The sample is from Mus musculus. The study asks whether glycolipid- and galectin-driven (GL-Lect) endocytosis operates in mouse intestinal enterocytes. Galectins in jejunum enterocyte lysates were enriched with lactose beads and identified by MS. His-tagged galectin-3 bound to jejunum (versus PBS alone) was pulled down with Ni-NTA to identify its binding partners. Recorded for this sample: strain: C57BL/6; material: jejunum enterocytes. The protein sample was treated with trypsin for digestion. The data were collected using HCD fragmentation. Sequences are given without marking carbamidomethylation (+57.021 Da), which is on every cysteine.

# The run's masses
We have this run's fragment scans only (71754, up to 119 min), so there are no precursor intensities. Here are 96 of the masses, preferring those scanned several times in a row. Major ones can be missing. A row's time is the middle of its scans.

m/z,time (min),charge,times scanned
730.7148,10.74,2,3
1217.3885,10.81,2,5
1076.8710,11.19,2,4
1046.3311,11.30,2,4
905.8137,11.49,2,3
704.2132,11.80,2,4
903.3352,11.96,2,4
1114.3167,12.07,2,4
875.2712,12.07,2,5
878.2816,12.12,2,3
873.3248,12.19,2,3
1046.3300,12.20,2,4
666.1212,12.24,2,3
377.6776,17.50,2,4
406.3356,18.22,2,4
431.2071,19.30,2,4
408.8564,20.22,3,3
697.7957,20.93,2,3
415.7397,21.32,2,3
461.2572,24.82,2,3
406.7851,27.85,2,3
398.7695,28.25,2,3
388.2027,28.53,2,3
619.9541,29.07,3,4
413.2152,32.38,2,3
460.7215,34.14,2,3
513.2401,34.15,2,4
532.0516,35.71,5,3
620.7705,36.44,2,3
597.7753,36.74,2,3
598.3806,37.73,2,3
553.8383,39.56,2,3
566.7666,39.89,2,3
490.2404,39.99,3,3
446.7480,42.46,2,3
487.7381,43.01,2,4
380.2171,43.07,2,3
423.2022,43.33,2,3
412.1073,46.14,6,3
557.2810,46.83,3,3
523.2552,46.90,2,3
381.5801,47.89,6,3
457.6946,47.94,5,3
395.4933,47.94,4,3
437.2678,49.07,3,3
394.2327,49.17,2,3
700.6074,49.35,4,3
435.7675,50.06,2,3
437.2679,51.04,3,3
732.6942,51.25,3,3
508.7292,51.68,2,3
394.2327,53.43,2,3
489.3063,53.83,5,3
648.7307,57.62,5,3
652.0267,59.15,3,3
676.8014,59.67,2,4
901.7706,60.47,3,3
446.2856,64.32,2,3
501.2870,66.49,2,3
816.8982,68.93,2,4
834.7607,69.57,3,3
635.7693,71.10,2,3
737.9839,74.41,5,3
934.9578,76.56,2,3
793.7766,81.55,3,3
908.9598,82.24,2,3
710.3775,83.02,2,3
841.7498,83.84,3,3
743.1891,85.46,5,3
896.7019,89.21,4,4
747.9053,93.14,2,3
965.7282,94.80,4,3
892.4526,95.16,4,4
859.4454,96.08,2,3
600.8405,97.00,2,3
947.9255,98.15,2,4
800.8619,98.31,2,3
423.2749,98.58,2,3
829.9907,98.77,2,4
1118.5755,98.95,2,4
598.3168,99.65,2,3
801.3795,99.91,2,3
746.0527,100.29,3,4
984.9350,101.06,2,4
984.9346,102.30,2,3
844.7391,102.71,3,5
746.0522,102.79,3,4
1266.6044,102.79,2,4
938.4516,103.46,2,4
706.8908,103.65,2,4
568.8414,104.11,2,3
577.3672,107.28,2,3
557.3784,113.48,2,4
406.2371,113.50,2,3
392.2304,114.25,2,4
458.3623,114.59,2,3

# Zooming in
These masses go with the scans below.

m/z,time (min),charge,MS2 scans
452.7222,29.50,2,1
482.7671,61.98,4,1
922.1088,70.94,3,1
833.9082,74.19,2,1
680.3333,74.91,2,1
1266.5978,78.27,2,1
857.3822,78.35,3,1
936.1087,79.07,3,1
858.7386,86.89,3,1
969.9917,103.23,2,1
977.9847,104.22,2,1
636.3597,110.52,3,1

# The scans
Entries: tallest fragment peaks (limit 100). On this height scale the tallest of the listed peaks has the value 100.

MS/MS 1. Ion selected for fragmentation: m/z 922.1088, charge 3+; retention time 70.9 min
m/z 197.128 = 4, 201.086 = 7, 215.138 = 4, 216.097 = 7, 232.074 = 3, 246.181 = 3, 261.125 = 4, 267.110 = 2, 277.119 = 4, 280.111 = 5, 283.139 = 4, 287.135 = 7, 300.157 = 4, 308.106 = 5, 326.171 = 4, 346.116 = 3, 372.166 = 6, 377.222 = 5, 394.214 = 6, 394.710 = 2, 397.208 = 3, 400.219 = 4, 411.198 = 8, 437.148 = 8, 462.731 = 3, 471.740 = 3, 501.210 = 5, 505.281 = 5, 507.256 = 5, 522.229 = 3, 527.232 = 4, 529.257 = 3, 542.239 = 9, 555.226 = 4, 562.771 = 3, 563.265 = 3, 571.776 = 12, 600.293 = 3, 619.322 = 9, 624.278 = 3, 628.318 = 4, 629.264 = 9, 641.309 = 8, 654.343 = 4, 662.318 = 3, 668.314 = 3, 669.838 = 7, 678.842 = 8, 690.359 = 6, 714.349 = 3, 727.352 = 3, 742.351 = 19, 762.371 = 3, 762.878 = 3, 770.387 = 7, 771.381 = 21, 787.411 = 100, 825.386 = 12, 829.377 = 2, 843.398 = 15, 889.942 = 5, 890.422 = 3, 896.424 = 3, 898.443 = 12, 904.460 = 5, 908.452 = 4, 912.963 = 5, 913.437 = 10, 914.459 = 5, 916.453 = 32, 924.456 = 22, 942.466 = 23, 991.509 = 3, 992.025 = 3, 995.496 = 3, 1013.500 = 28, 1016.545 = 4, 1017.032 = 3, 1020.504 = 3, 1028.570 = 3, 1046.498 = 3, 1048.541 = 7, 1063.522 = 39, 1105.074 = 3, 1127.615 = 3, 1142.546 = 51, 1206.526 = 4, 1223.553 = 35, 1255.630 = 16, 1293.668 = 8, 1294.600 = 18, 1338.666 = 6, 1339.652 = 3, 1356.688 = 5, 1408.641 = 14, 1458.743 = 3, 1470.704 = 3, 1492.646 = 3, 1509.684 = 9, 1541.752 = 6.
Putative peptide: AYHEQLTVAEITNACFEPANQMVK
Estimated confidence: confident, 99%
Fragment annotation: y7 at 787.41; b10 at 1142.55; y9 at 1063.52; y10 at 1223.55; y8 at 916.45; b9 at 1013.50; b8 at 942.47; b8-H2O at 924.46; b14 2+ at 771.38; b6 at 742.35; y11 at 1294.60; b11 at 1255.63; b7 at 843.40; y12 at 1408.64; b7-H2O at 825.39; y8-H2O at 898.44; b10 2+ at 571.78; b5 at 629.26; y13 at 1509.68; y5 at 619.32; internal-PANQM at 542.24; b12 2+ at 678.84; internal-PANQMV at 641.31; internal-CFE at 437.15; internal-PANQ at 411.20; internal-TNA at 287.14; b12-H2O 2+ at 669.84; internal-AE at 201.09; internal-TN at 216.10; y7-NH3 at 770.39; b14 at 1541.75; y7 2+ at 394.21; b3 at 372.17; b12-H2O at 1338.67; y6 at 690.36; internal-CF-CO at 280.11; y3 at 377.22; y4 at 505.28; b9 2+ at 507.26; b12 at 1356.69; b4 at 501.21; internal-CF at 308.11; internal-LT-H2O at 197.13; b11 2+ at 628.32; internal-LT at 215.14; y10-NH3 at 1206.53; internal-PAN at 283.14; internal-FE at 277.12; internal-ITNA at 400.22; internal-VAE at 300.16; internal-AC at 232.07; b14-H2O 2+ isotope at 762.88; b8 2+ at 471.74; y2 at 246.18; b8-H2O 2+ at 462.73; b12-NH3 at 1339.65; y9-NH3 at 1046.50; y13-NH3 at 1492.65; b10-H2O 2+ at 562.77; b9-H2O at 995.50; b13-NH3 2+ at 727.35; b14-H2O 2+ at 762.37; b10-NH3 2+ at 563.27; internal-NAC at 346.12; internal-HE at 267.11

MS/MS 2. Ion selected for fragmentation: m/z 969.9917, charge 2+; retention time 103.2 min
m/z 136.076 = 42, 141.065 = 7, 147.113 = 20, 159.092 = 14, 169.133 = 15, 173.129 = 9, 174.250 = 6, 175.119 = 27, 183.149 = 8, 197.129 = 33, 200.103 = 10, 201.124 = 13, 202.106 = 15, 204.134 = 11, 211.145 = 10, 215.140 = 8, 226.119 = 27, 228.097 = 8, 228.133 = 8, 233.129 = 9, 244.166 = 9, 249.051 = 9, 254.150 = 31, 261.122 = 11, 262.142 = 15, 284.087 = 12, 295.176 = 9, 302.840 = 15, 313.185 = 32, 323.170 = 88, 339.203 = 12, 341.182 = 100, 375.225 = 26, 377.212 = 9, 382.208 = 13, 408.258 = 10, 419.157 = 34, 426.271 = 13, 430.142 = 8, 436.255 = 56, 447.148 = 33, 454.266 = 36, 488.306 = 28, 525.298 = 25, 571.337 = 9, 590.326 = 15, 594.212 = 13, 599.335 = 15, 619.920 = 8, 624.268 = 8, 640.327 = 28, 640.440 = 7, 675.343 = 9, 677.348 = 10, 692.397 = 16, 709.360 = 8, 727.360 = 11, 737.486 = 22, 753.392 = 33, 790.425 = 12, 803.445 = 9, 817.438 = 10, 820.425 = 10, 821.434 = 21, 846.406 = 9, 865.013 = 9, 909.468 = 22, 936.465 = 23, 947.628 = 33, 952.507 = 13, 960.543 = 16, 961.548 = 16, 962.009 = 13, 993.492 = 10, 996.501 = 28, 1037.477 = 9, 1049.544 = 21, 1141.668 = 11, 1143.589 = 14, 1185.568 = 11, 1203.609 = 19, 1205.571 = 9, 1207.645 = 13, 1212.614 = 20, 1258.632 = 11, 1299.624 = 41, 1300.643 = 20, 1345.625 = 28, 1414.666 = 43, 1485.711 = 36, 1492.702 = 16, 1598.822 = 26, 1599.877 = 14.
Putative peptide: [Delta:H(2)C(2)]-LGGSLADSYLDEGFLLDK
Estimated confidence: probable, 90%
Fragment annotation: b4 at 341.18; b4-H2O at 323.17; b5-H2O at 436.26; y12 at 1414.67; immonium Y at 136.08; y11 at 1299.62; b5 at 454.27; y13 at 1485.71; b2 at 197.13; a4 at 313.19; b3 at 254.15; y4 at 488.31; b7 at 640.33; y3 at 375.23; b6 at 525.30; y8 at 936.47; y9 at 1049.54; y7 at 821.43; y1 at 147.11; y10 at 1212.61; y6 at 692.40; y2 at 262.14; a2 at 169.13; a5 at 426.27; internal-SL at 201.12; b8 at 727.36; internal-SL-CO at 173.13; b8-H2O at 709.36

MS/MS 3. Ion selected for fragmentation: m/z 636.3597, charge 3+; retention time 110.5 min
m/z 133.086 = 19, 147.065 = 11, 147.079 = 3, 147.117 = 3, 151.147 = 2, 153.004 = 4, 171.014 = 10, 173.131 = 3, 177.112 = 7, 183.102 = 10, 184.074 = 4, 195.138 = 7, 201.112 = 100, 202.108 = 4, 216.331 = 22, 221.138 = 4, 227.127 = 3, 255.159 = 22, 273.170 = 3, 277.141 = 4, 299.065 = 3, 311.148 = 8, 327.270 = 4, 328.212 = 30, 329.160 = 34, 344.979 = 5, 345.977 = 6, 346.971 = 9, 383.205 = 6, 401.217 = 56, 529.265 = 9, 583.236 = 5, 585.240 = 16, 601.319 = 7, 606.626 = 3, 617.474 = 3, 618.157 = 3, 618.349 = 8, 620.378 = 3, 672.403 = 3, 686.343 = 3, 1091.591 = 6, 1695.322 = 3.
Putative peptide: no reliable match

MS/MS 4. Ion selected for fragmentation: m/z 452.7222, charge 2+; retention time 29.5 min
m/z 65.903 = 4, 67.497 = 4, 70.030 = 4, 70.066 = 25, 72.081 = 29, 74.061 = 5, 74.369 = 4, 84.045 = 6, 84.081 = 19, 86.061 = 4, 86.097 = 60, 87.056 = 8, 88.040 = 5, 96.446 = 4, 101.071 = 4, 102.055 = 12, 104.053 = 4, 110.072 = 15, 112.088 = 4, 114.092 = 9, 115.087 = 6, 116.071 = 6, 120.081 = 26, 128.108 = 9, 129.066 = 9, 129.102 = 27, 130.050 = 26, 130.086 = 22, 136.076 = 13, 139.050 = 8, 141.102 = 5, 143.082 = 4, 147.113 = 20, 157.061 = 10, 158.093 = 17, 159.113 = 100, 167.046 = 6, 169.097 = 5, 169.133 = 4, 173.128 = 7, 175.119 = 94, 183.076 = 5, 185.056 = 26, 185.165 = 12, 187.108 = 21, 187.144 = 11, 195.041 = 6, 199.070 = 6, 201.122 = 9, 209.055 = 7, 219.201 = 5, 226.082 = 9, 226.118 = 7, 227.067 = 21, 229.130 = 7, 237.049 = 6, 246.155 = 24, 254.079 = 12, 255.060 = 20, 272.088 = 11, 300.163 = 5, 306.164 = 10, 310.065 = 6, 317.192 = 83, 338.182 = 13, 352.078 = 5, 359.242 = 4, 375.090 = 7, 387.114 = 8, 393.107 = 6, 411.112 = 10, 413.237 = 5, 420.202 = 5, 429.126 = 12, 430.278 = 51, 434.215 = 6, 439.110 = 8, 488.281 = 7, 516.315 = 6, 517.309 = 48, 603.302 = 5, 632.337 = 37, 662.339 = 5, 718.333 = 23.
Putative peptide: SVDDEALR
Estimated confidence: probable, 95%
Fragment annotation: a2 at 159.11; y1 at 175.12; immonium L/I at 86.10; immonium V at 72.08; y6 at 718.33; b2 at 187.11; y1-NH3 at 158.09; immonium E at 102.06; y4 at 488.28; immonium E-H2O at 84.05; b2-H2O at 169.10; y5 at 603.30; immonium D at 88.04; y3 at 359.24; immonium R-NH3 at 112.09

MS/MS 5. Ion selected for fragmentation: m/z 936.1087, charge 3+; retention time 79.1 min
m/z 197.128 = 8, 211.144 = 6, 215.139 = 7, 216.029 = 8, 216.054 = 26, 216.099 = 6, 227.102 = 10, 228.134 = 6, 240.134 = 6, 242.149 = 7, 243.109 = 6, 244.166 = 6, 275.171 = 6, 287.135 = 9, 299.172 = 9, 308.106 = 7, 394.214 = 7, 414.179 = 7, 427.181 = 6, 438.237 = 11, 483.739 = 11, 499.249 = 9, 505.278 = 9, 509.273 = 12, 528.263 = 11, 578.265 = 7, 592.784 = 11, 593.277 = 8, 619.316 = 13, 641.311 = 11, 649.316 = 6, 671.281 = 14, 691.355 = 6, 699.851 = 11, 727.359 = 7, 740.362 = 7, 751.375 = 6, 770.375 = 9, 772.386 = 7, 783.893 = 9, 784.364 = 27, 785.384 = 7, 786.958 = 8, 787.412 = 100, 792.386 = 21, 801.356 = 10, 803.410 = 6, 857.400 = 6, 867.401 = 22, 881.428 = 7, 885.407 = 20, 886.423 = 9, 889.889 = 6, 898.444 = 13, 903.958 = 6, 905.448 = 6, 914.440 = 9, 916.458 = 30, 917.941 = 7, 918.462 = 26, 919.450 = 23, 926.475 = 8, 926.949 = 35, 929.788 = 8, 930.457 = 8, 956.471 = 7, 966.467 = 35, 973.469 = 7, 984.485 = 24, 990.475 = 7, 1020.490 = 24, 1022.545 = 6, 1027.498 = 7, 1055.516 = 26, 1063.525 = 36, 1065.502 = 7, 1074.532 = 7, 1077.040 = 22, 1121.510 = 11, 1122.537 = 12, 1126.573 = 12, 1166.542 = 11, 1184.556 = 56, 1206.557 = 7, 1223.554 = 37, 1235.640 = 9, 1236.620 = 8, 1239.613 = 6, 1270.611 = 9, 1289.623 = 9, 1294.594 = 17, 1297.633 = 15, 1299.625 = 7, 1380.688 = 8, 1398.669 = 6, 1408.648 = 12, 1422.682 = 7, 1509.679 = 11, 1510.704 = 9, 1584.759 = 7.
Putative peptide: [Acetyl]-AYHEQLTVAEITNACFEPANQMVK
Estimated confidence: unlikely, 30%
Fragment annotation: y7 at 787.41; b10 at 1184.56; y10 at 1223.55; y9 at 1063.53; b8-H2O at 966.47; y8 at 916.46; b6 at 784.36; b9 at 1055.52; b8 at 984.49; b7-H2O at 867.40; b14 2+ at 792.39; b7 at 885.41; y11 at 1294.59; b11 at 1297.63; b5 at 671.28; y8-H2O at 898.44; y5 at 619.32; y12 at 1408.65; internal-PANQMV at 641.31; b10 2+ at 592.78; b9 2+ at 528.26; b10-H2O at 1166.54; b8-H2O 2+ at 483.74; b12 2+ at 699.85; y13 at 1509.68; internal-EP at 227.10; y7-NH3 at 770.38; internal-TNA at 287.14; y4 at 505.28; b12-H2O at 1380.69; internal-LT-H2O at 197.13; internal-LT at 215.14; internal-CF at 308.11; b21-H2O 2+ at 1206.56; internal-QL at 242.15; b3 at 414.18; y7 2+ at 394.21; internal-TN at 216.10; internal-NQ at 243.11; b11 2+ at 649.32; b12 at 1398.67

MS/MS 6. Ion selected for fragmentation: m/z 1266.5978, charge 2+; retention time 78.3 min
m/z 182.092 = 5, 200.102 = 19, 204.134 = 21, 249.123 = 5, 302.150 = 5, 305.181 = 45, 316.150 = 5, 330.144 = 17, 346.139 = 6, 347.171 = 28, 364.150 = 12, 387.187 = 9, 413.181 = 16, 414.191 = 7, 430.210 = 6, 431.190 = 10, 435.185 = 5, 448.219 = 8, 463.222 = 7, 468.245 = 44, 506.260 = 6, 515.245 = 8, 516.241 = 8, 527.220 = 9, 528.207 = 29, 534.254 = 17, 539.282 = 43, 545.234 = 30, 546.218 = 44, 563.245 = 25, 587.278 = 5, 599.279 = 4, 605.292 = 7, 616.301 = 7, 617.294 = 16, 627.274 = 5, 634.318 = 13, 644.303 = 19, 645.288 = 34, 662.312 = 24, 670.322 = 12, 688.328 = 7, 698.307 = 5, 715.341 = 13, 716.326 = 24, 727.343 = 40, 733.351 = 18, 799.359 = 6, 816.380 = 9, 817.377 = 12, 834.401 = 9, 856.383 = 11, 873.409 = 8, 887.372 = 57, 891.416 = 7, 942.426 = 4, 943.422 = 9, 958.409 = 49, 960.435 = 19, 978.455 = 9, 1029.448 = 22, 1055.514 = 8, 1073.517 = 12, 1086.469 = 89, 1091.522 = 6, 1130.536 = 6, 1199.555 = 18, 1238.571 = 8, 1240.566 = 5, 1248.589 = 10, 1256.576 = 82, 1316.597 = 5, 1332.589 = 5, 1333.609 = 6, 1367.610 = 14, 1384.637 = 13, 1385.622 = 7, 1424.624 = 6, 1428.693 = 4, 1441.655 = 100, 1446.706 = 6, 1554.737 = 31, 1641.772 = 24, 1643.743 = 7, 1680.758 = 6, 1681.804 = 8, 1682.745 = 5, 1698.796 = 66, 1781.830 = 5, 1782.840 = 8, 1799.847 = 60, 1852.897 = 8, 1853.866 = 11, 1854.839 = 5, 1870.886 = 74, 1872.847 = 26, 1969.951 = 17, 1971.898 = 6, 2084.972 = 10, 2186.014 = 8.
Putative peptide: QAFTDVATGSLGQGLGAACGMAYTGK
Estimated confidence: confident, 99%
Fragment annotation: y15 at 1441.66; y11 at 1086.47; y13 at 1256.58; y20 at 1870.89; y18 at 1698.80; y19 at 1799.85; y8 at 887.37; y9 at 958.41; y3 at 305.18; y4 at 468.25; b5-NH3 at 546.22; y5 at 539.28; y7 at 727.34; b6-NH3 at 645.29; y16 at 1554.74; b5-H2O at 545.23; b3 at 347.17; b5 at 563.25; b7-NH3 at 716.33; b6 at 662.31; y17 at 1641.77; y10 at 1029.45; y2 at 204.13; b10-H2O at 960.44; b2 at 200.10; b6-H2O at 644.30; b7 at 733.35; y12 at 1199.56; b3-NH3 at 330.14; y21 at 1969.95; y14-NH3 at 1367.61; y14 at 1384.64; b7-H2O at 715.34; a6 at 634.32; b8-NH3 at 817.38; internal-FTD at 364.15; y6 at 670.32; b11-H2O at 1073.52; y20-NH3 at 1853.87; y22 at 2084.97; b4-NH3 at 431.19; b10 at 978.46; internal-TDVA at 387.19; b8 at 834.40; b8-H2O at 816.38; y19-H2O isotope at 1782.84; y23 at 2186.01; b4 at 448.22; b9-H2O at 873.41; y13-H2O at 1238.57; b9 at 891.42; internal-FTDV at 463.22; internal-FTD-H2O at 346.14; b12-H2O at 1130.54; y15-NH3 at 1424.62; b4-H2O at 430.21; b11 at 1091.52; b15 at 1446.71; internal-AFTD at 435.19; internal-TDV at 316.15; internal-FT at 249.12; b14-NH3 at 1316.60; y19-H2O at 1781.83; b2-H2O at 182.09; b15-H2O at 1428.69

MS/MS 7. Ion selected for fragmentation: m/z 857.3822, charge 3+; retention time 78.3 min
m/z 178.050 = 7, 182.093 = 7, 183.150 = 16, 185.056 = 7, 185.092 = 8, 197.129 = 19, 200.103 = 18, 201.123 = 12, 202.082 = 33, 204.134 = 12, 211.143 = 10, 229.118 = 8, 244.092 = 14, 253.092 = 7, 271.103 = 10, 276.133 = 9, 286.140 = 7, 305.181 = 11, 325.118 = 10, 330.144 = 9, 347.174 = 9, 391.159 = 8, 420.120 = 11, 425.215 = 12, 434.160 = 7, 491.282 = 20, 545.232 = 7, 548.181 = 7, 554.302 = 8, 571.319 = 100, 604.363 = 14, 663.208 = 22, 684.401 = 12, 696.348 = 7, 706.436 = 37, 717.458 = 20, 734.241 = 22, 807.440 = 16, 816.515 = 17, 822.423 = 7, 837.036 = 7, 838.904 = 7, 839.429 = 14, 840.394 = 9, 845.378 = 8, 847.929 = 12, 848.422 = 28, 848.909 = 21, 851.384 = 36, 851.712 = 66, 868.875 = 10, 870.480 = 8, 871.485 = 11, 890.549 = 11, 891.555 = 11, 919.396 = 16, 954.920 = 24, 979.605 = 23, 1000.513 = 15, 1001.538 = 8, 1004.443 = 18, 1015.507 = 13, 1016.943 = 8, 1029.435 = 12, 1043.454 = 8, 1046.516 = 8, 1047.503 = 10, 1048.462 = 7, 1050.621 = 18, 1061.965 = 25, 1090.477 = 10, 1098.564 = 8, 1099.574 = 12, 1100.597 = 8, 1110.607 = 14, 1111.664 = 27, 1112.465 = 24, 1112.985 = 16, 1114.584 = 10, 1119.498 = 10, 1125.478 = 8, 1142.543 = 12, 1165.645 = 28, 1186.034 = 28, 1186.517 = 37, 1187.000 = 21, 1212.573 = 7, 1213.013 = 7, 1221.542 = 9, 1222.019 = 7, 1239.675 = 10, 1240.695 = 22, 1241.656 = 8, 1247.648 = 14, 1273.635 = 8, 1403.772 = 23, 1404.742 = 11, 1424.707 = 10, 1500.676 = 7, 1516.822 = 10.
Putative peptide: not identified

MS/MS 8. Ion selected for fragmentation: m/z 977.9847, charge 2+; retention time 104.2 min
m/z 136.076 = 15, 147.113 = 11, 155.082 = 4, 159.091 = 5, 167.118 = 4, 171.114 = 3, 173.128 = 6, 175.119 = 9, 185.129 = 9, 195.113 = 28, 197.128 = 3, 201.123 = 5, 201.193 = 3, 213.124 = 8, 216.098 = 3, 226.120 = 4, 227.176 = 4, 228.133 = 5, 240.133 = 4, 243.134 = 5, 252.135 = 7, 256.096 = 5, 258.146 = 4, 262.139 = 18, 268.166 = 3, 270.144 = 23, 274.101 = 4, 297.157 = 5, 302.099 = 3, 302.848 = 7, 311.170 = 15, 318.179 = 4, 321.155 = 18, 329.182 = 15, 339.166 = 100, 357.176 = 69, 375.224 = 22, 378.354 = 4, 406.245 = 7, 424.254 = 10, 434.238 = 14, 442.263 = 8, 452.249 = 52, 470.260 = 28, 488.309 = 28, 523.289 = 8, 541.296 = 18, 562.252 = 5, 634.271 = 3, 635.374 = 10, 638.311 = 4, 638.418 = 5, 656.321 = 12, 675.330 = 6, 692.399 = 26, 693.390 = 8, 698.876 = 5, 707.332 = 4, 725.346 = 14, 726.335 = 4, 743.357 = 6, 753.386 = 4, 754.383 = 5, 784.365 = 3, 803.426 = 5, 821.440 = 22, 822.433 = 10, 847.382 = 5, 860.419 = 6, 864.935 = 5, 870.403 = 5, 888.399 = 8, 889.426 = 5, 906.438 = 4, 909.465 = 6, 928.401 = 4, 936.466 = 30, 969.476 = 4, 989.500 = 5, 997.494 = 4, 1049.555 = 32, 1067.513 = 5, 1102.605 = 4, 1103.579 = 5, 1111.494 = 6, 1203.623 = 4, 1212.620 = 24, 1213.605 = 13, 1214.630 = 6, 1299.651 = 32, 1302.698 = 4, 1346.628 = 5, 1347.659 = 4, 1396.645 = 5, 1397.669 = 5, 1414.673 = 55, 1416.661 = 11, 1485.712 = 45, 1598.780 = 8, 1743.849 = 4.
Against scan 2, the neutral mass is about 15.99 Da heavier. Recurring here: scan 2's y6, y7, y8, y9, y10, y11, y12 and y13. Shifted by that mass: scan 2's b4 to 357.18, b5 to 470.26, b6 to 541.30, b7 to 656.32, b8 to 743.36.
Putative peptide: [Acetyl]-LGGSLADSYLDEGFLLDK
Estimated confidence: probable, 90%
Fragment annotation: b4-H2O at 339.17; b4 at 357.18; y12 at 1414.67; b5-H2O at 452.25; y13 at 1485.71; y9 at 1049.56; y11 at 1299.65; y8 at 936.47; b5 at 470.26; y4 at 488.31; b2-H2O at 195.11; y6 at 692.40; y10 at 1212.62; b3 at 270.14; y7 at 821.44; y3 at 375.22; y2 at 262.14; b6 at 541.30; immonium Y at 136.08; a4 at 329.18; b8-H2O at 725.35; b7 at 656.32; y1 at 147.11; y5 at 635.37; a2 at 185.13; y14 at 1598.78; b9-H2O at 888.40; b6-H2O at 523.29; b2 at 213.12; a5 at 442.26; b3-H2O at 252.14; b8 at 743.36; internal-SL-CO at 173.13; internal-SL at 201.12; y7-H2O at 803.43; b7-H2O at 638.31; internal-GSL-H2O at 240.13; precursor-NH3 2+ at 969.48; internal-GFL at 318.18; internal-LL at 227.18; internal-GSL at 258.15; internal-ADS at 274.10; internal-DEG at 302.10

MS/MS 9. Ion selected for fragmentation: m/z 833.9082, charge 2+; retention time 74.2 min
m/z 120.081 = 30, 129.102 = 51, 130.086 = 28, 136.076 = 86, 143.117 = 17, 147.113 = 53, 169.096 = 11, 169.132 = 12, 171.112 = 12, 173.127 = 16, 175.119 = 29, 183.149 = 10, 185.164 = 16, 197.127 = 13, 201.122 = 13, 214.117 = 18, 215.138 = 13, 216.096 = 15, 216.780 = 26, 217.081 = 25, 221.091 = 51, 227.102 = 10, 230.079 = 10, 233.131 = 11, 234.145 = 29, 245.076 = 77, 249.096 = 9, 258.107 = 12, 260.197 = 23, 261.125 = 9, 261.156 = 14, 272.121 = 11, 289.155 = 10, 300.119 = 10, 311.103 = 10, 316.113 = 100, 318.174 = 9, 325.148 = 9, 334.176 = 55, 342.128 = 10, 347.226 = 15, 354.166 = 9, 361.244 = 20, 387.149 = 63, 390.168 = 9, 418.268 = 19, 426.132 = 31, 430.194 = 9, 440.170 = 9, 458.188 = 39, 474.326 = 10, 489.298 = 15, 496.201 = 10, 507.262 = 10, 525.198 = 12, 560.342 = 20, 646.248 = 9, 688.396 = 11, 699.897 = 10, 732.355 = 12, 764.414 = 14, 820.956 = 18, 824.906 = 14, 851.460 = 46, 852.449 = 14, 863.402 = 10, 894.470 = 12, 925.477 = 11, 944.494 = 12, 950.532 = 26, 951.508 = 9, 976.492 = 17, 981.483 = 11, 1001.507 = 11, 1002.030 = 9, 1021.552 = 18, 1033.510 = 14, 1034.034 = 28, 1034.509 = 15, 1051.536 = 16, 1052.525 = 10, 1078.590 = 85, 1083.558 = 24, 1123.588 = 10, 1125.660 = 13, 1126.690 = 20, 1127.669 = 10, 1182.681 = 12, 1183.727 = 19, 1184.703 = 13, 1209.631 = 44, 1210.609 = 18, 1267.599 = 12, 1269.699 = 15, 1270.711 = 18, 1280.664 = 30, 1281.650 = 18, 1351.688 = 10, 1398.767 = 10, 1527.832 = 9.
Putative peptide: DEAAAMGAVYQAAALSK
Estimated confidence: confident, 99%
Fragment annotation: b3 at 316.11; immonium Y at 136.08; y11 at 1078.59; b2 at 245.08; b4 at 387.15; internal-AVY at 334.18; y1 at 147.11; y1-H2O at 129.10; y8 at 851.46; y12 at 1209.63; b5 at 458.19; y13 at 1280.66; y2 at 234.15; y1-NH3 at 130.09; y9 at 950.53; a2 at 217.08; y6 at 560.34; y4 at 418.27; y10 at 1021.55; internal-AAA at 214.12; internal-AV-CO at 143.12; internal-LS-CO at 173.13; y5 at 489.30; y3 at 347.23; precursor-H2O 2+ at 824.91; internal-LS at 201.12; internal-AV at 171.11; y7 at 688.40; internal-EAA at 272.12; y14 at 1351.69; a5 at 430.19; b5-H2O at 440.17; b7 at 646.25

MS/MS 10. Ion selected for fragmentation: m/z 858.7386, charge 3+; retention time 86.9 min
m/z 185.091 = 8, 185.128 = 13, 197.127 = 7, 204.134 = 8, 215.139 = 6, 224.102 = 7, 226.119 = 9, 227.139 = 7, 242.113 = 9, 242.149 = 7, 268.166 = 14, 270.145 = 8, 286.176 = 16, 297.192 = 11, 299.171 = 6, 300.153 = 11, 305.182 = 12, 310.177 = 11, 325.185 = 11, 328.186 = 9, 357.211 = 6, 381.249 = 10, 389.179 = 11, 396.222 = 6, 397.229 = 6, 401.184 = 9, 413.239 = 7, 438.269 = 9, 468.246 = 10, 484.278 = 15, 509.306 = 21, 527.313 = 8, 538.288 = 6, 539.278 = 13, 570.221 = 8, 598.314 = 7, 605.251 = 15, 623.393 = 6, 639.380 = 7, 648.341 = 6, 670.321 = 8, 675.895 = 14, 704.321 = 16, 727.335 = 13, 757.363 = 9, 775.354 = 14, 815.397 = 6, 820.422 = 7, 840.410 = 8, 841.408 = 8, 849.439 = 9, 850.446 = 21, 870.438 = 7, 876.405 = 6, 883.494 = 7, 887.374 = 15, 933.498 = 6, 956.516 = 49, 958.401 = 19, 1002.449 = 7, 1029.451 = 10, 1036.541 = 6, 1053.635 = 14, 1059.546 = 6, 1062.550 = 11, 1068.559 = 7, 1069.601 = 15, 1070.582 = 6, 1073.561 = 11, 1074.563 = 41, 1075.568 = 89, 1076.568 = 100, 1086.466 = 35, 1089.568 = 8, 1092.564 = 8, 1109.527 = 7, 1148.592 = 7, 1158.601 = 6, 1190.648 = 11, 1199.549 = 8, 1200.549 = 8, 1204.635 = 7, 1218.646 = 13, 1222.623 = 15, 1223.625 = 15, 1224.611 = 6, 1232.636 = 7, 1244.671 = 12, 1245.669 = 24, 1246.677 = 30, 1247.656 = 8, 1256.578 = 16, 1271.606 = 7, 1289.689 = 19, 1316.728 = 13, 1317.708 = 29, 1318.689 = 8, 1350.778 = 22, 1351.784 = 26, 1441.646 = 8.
Against scan 6, the neutral mass is about 42.01 Da heavier. The peaks in common include that scan's y7, y8, y9, y10, y11, y12, y13 and y15. Shifted by that mass: scan 6's b2 to 242.11, b3 to 389.18, b5 to 605.25, b6 to 704.32, b7 to 775.35.
Putative peptide: [Acetyl]-QAFTDVATGSLGQGLGAACGMAYTGK
Estimated confidence: probable, 90%
Fragment annotation: y11 at 1086.47; y9 at 958.40; b6 at 704.32; y13 at 1256.58; b5 at 605.25; y8 at 887.37; b7 at 775.35; y7 at 727.34; y5 at 539.28; y3 at 305.18; b3 at 389.18; y10 at 1029.45; y4 at 468.25; b2 at 242.11; b7-H2O at 757.36; y15 at 1441.65; y5 2+ at 270.15; y2 at 204.13; y6 at 670.32; y12 isotope at 1200.55; y12 at 1199.55; b2-H2O at 224.10; b10-H2O at 1002.45; internal-LGA at 242.15; b8 at 876.41; internal-LGQ at 299.17

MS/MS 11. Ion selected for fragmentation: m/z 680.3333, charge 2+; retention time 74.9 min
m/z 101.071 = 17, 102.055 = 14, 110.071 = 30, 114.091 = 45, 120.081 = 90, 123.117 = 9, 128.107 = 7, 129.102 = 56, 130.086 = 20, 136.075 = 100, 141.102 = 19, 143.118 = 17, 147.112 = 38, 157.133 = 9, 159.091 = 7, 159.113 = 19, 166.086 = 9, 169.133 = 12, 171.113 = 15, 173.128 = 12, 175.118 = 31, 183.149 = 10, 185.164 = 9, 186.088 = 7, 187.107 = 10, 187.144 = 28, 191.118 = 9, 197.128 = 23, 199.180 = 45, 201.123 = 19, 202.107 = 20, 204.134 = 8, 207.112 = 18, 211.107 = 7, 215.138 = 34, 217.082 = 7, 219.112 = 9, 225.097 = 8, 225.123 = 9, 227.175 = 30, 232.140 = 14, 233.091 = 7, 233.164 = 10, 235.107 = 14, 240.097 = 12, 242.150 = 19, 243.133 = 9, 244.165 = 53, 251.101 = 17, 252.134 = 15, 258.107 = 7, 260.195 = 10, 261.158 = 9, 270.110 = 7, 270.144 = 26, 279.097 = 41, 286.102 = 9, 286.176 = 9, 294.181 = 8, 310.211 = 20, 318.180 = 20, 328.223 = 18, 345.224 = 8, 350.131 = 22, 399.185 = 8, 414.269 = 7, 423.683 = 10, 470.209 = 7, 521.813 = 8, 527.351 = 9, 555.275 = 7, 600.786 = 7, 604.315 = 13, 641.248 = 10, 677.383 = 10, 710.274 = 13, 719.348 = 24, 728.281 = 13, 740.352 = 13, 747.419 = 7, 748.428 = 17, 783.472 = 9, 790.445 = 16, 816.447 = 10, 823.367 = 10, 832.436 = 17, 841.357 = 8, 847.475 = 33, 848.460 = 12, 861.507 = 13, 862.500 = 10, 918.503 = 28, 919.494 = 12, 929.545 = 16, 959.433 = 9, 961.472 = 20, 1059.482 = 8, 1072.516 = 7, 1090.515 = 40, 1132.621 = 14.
Putative peptide: [Acetyl]-VQEEIDCVIGR
Estimated confidence: probable, 85%
Fragment annotation: a1 at 114.09; y9 at 1090.52; y1 at 175.12; b2 at 270.14; y6 at 719.35; y8 at 961.47; a2 at 242.15; y7 at 832.44; immonium Q at 101.07; b2-H2O at 252.13; y2 at 232.14; immonium E at 102.06; b3 at 399.19; y3 at 345.22; y9-H2O at 1072.52; y10-H2O 2+ at 600.79

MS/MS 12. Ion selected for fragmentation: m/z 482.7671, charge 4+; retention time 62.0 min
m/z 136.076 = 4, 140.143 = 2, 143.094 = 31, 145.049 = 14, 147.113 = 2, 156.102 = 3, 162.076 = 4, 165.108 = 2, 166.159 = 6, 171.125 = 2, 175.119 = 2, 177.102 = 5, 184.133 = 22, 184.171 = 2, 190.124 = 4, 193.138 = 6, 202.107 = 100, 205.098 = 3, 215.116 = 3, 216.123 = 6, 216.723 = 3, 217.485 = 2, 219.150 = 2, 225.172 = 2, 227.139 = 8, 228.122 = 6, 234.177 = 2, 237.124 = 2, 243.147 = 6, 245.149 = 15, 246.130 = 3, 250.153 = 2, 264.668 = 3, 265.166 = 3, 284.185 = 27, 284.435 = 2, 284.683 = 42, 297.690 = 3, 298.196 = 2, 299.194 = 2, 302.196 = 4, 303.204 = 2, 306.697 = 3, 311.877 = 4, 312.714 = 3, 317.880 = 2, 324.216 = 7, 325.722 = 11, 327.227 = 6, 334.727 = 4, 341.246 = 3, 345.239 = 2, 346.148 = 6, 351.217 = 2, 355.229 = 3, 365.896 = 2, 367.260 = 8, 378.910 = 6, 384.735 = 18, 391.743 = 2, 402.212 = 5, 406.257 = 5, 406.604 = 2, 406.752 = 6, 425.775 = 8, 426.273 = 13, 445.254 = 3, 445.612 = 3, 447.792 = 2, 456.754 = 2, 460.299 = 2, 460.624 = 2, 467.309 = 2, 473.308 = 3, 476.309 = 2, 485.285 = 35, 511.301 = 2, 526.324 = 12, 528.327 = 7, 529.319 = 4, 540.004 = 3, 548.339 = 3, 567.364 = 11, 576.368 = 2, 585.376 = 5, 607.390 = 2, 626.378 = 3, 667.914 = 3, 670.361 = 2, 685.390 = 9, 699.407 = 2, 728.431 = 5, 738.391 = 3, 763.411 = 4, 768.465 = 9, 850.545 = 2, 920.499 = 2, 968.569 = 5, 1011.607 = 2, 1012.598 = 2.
Putative peptide: VGFVTYNKVLHFYNVK
Estimated confidence: probable, 90%
Fragment annotation: y12 2+ at 763.41; immonium Y at 136.08; y1 at 147.11; y5 at 670.36; y7 at 920.50

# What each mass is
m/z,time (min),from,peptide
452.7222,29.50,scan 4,SVDDEALR
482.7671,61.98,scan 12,VGFVTYNKVLHFYNVK
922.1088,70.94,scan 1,AYHEQLTVAEITNACFEPANQMVK
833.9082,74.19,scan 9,DEAAAMGAVYQAAALSK
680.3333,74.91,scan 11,[Acetyl]-VQEEIDCVIGR
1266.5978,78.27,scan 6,QAFTDVATGSLGQGLGAACGMAYTGK
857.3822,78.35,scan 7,unlabelled
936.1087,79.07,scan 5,[Acetyl]-AYHEQLTVAEITNACFEPANQMVK (only a guess)
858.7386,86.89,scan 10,[Acetyl]-QAFTDVATGSLGQGLGAACGMAYTGK
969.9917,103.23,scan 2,[Delta:H(2)C(2)]-LGGSLADSYLDEGFLLDK
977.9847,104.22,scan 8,[Acetyl]-LGGSLADSYLDEGFLLDK
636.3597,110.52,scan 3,unlabelled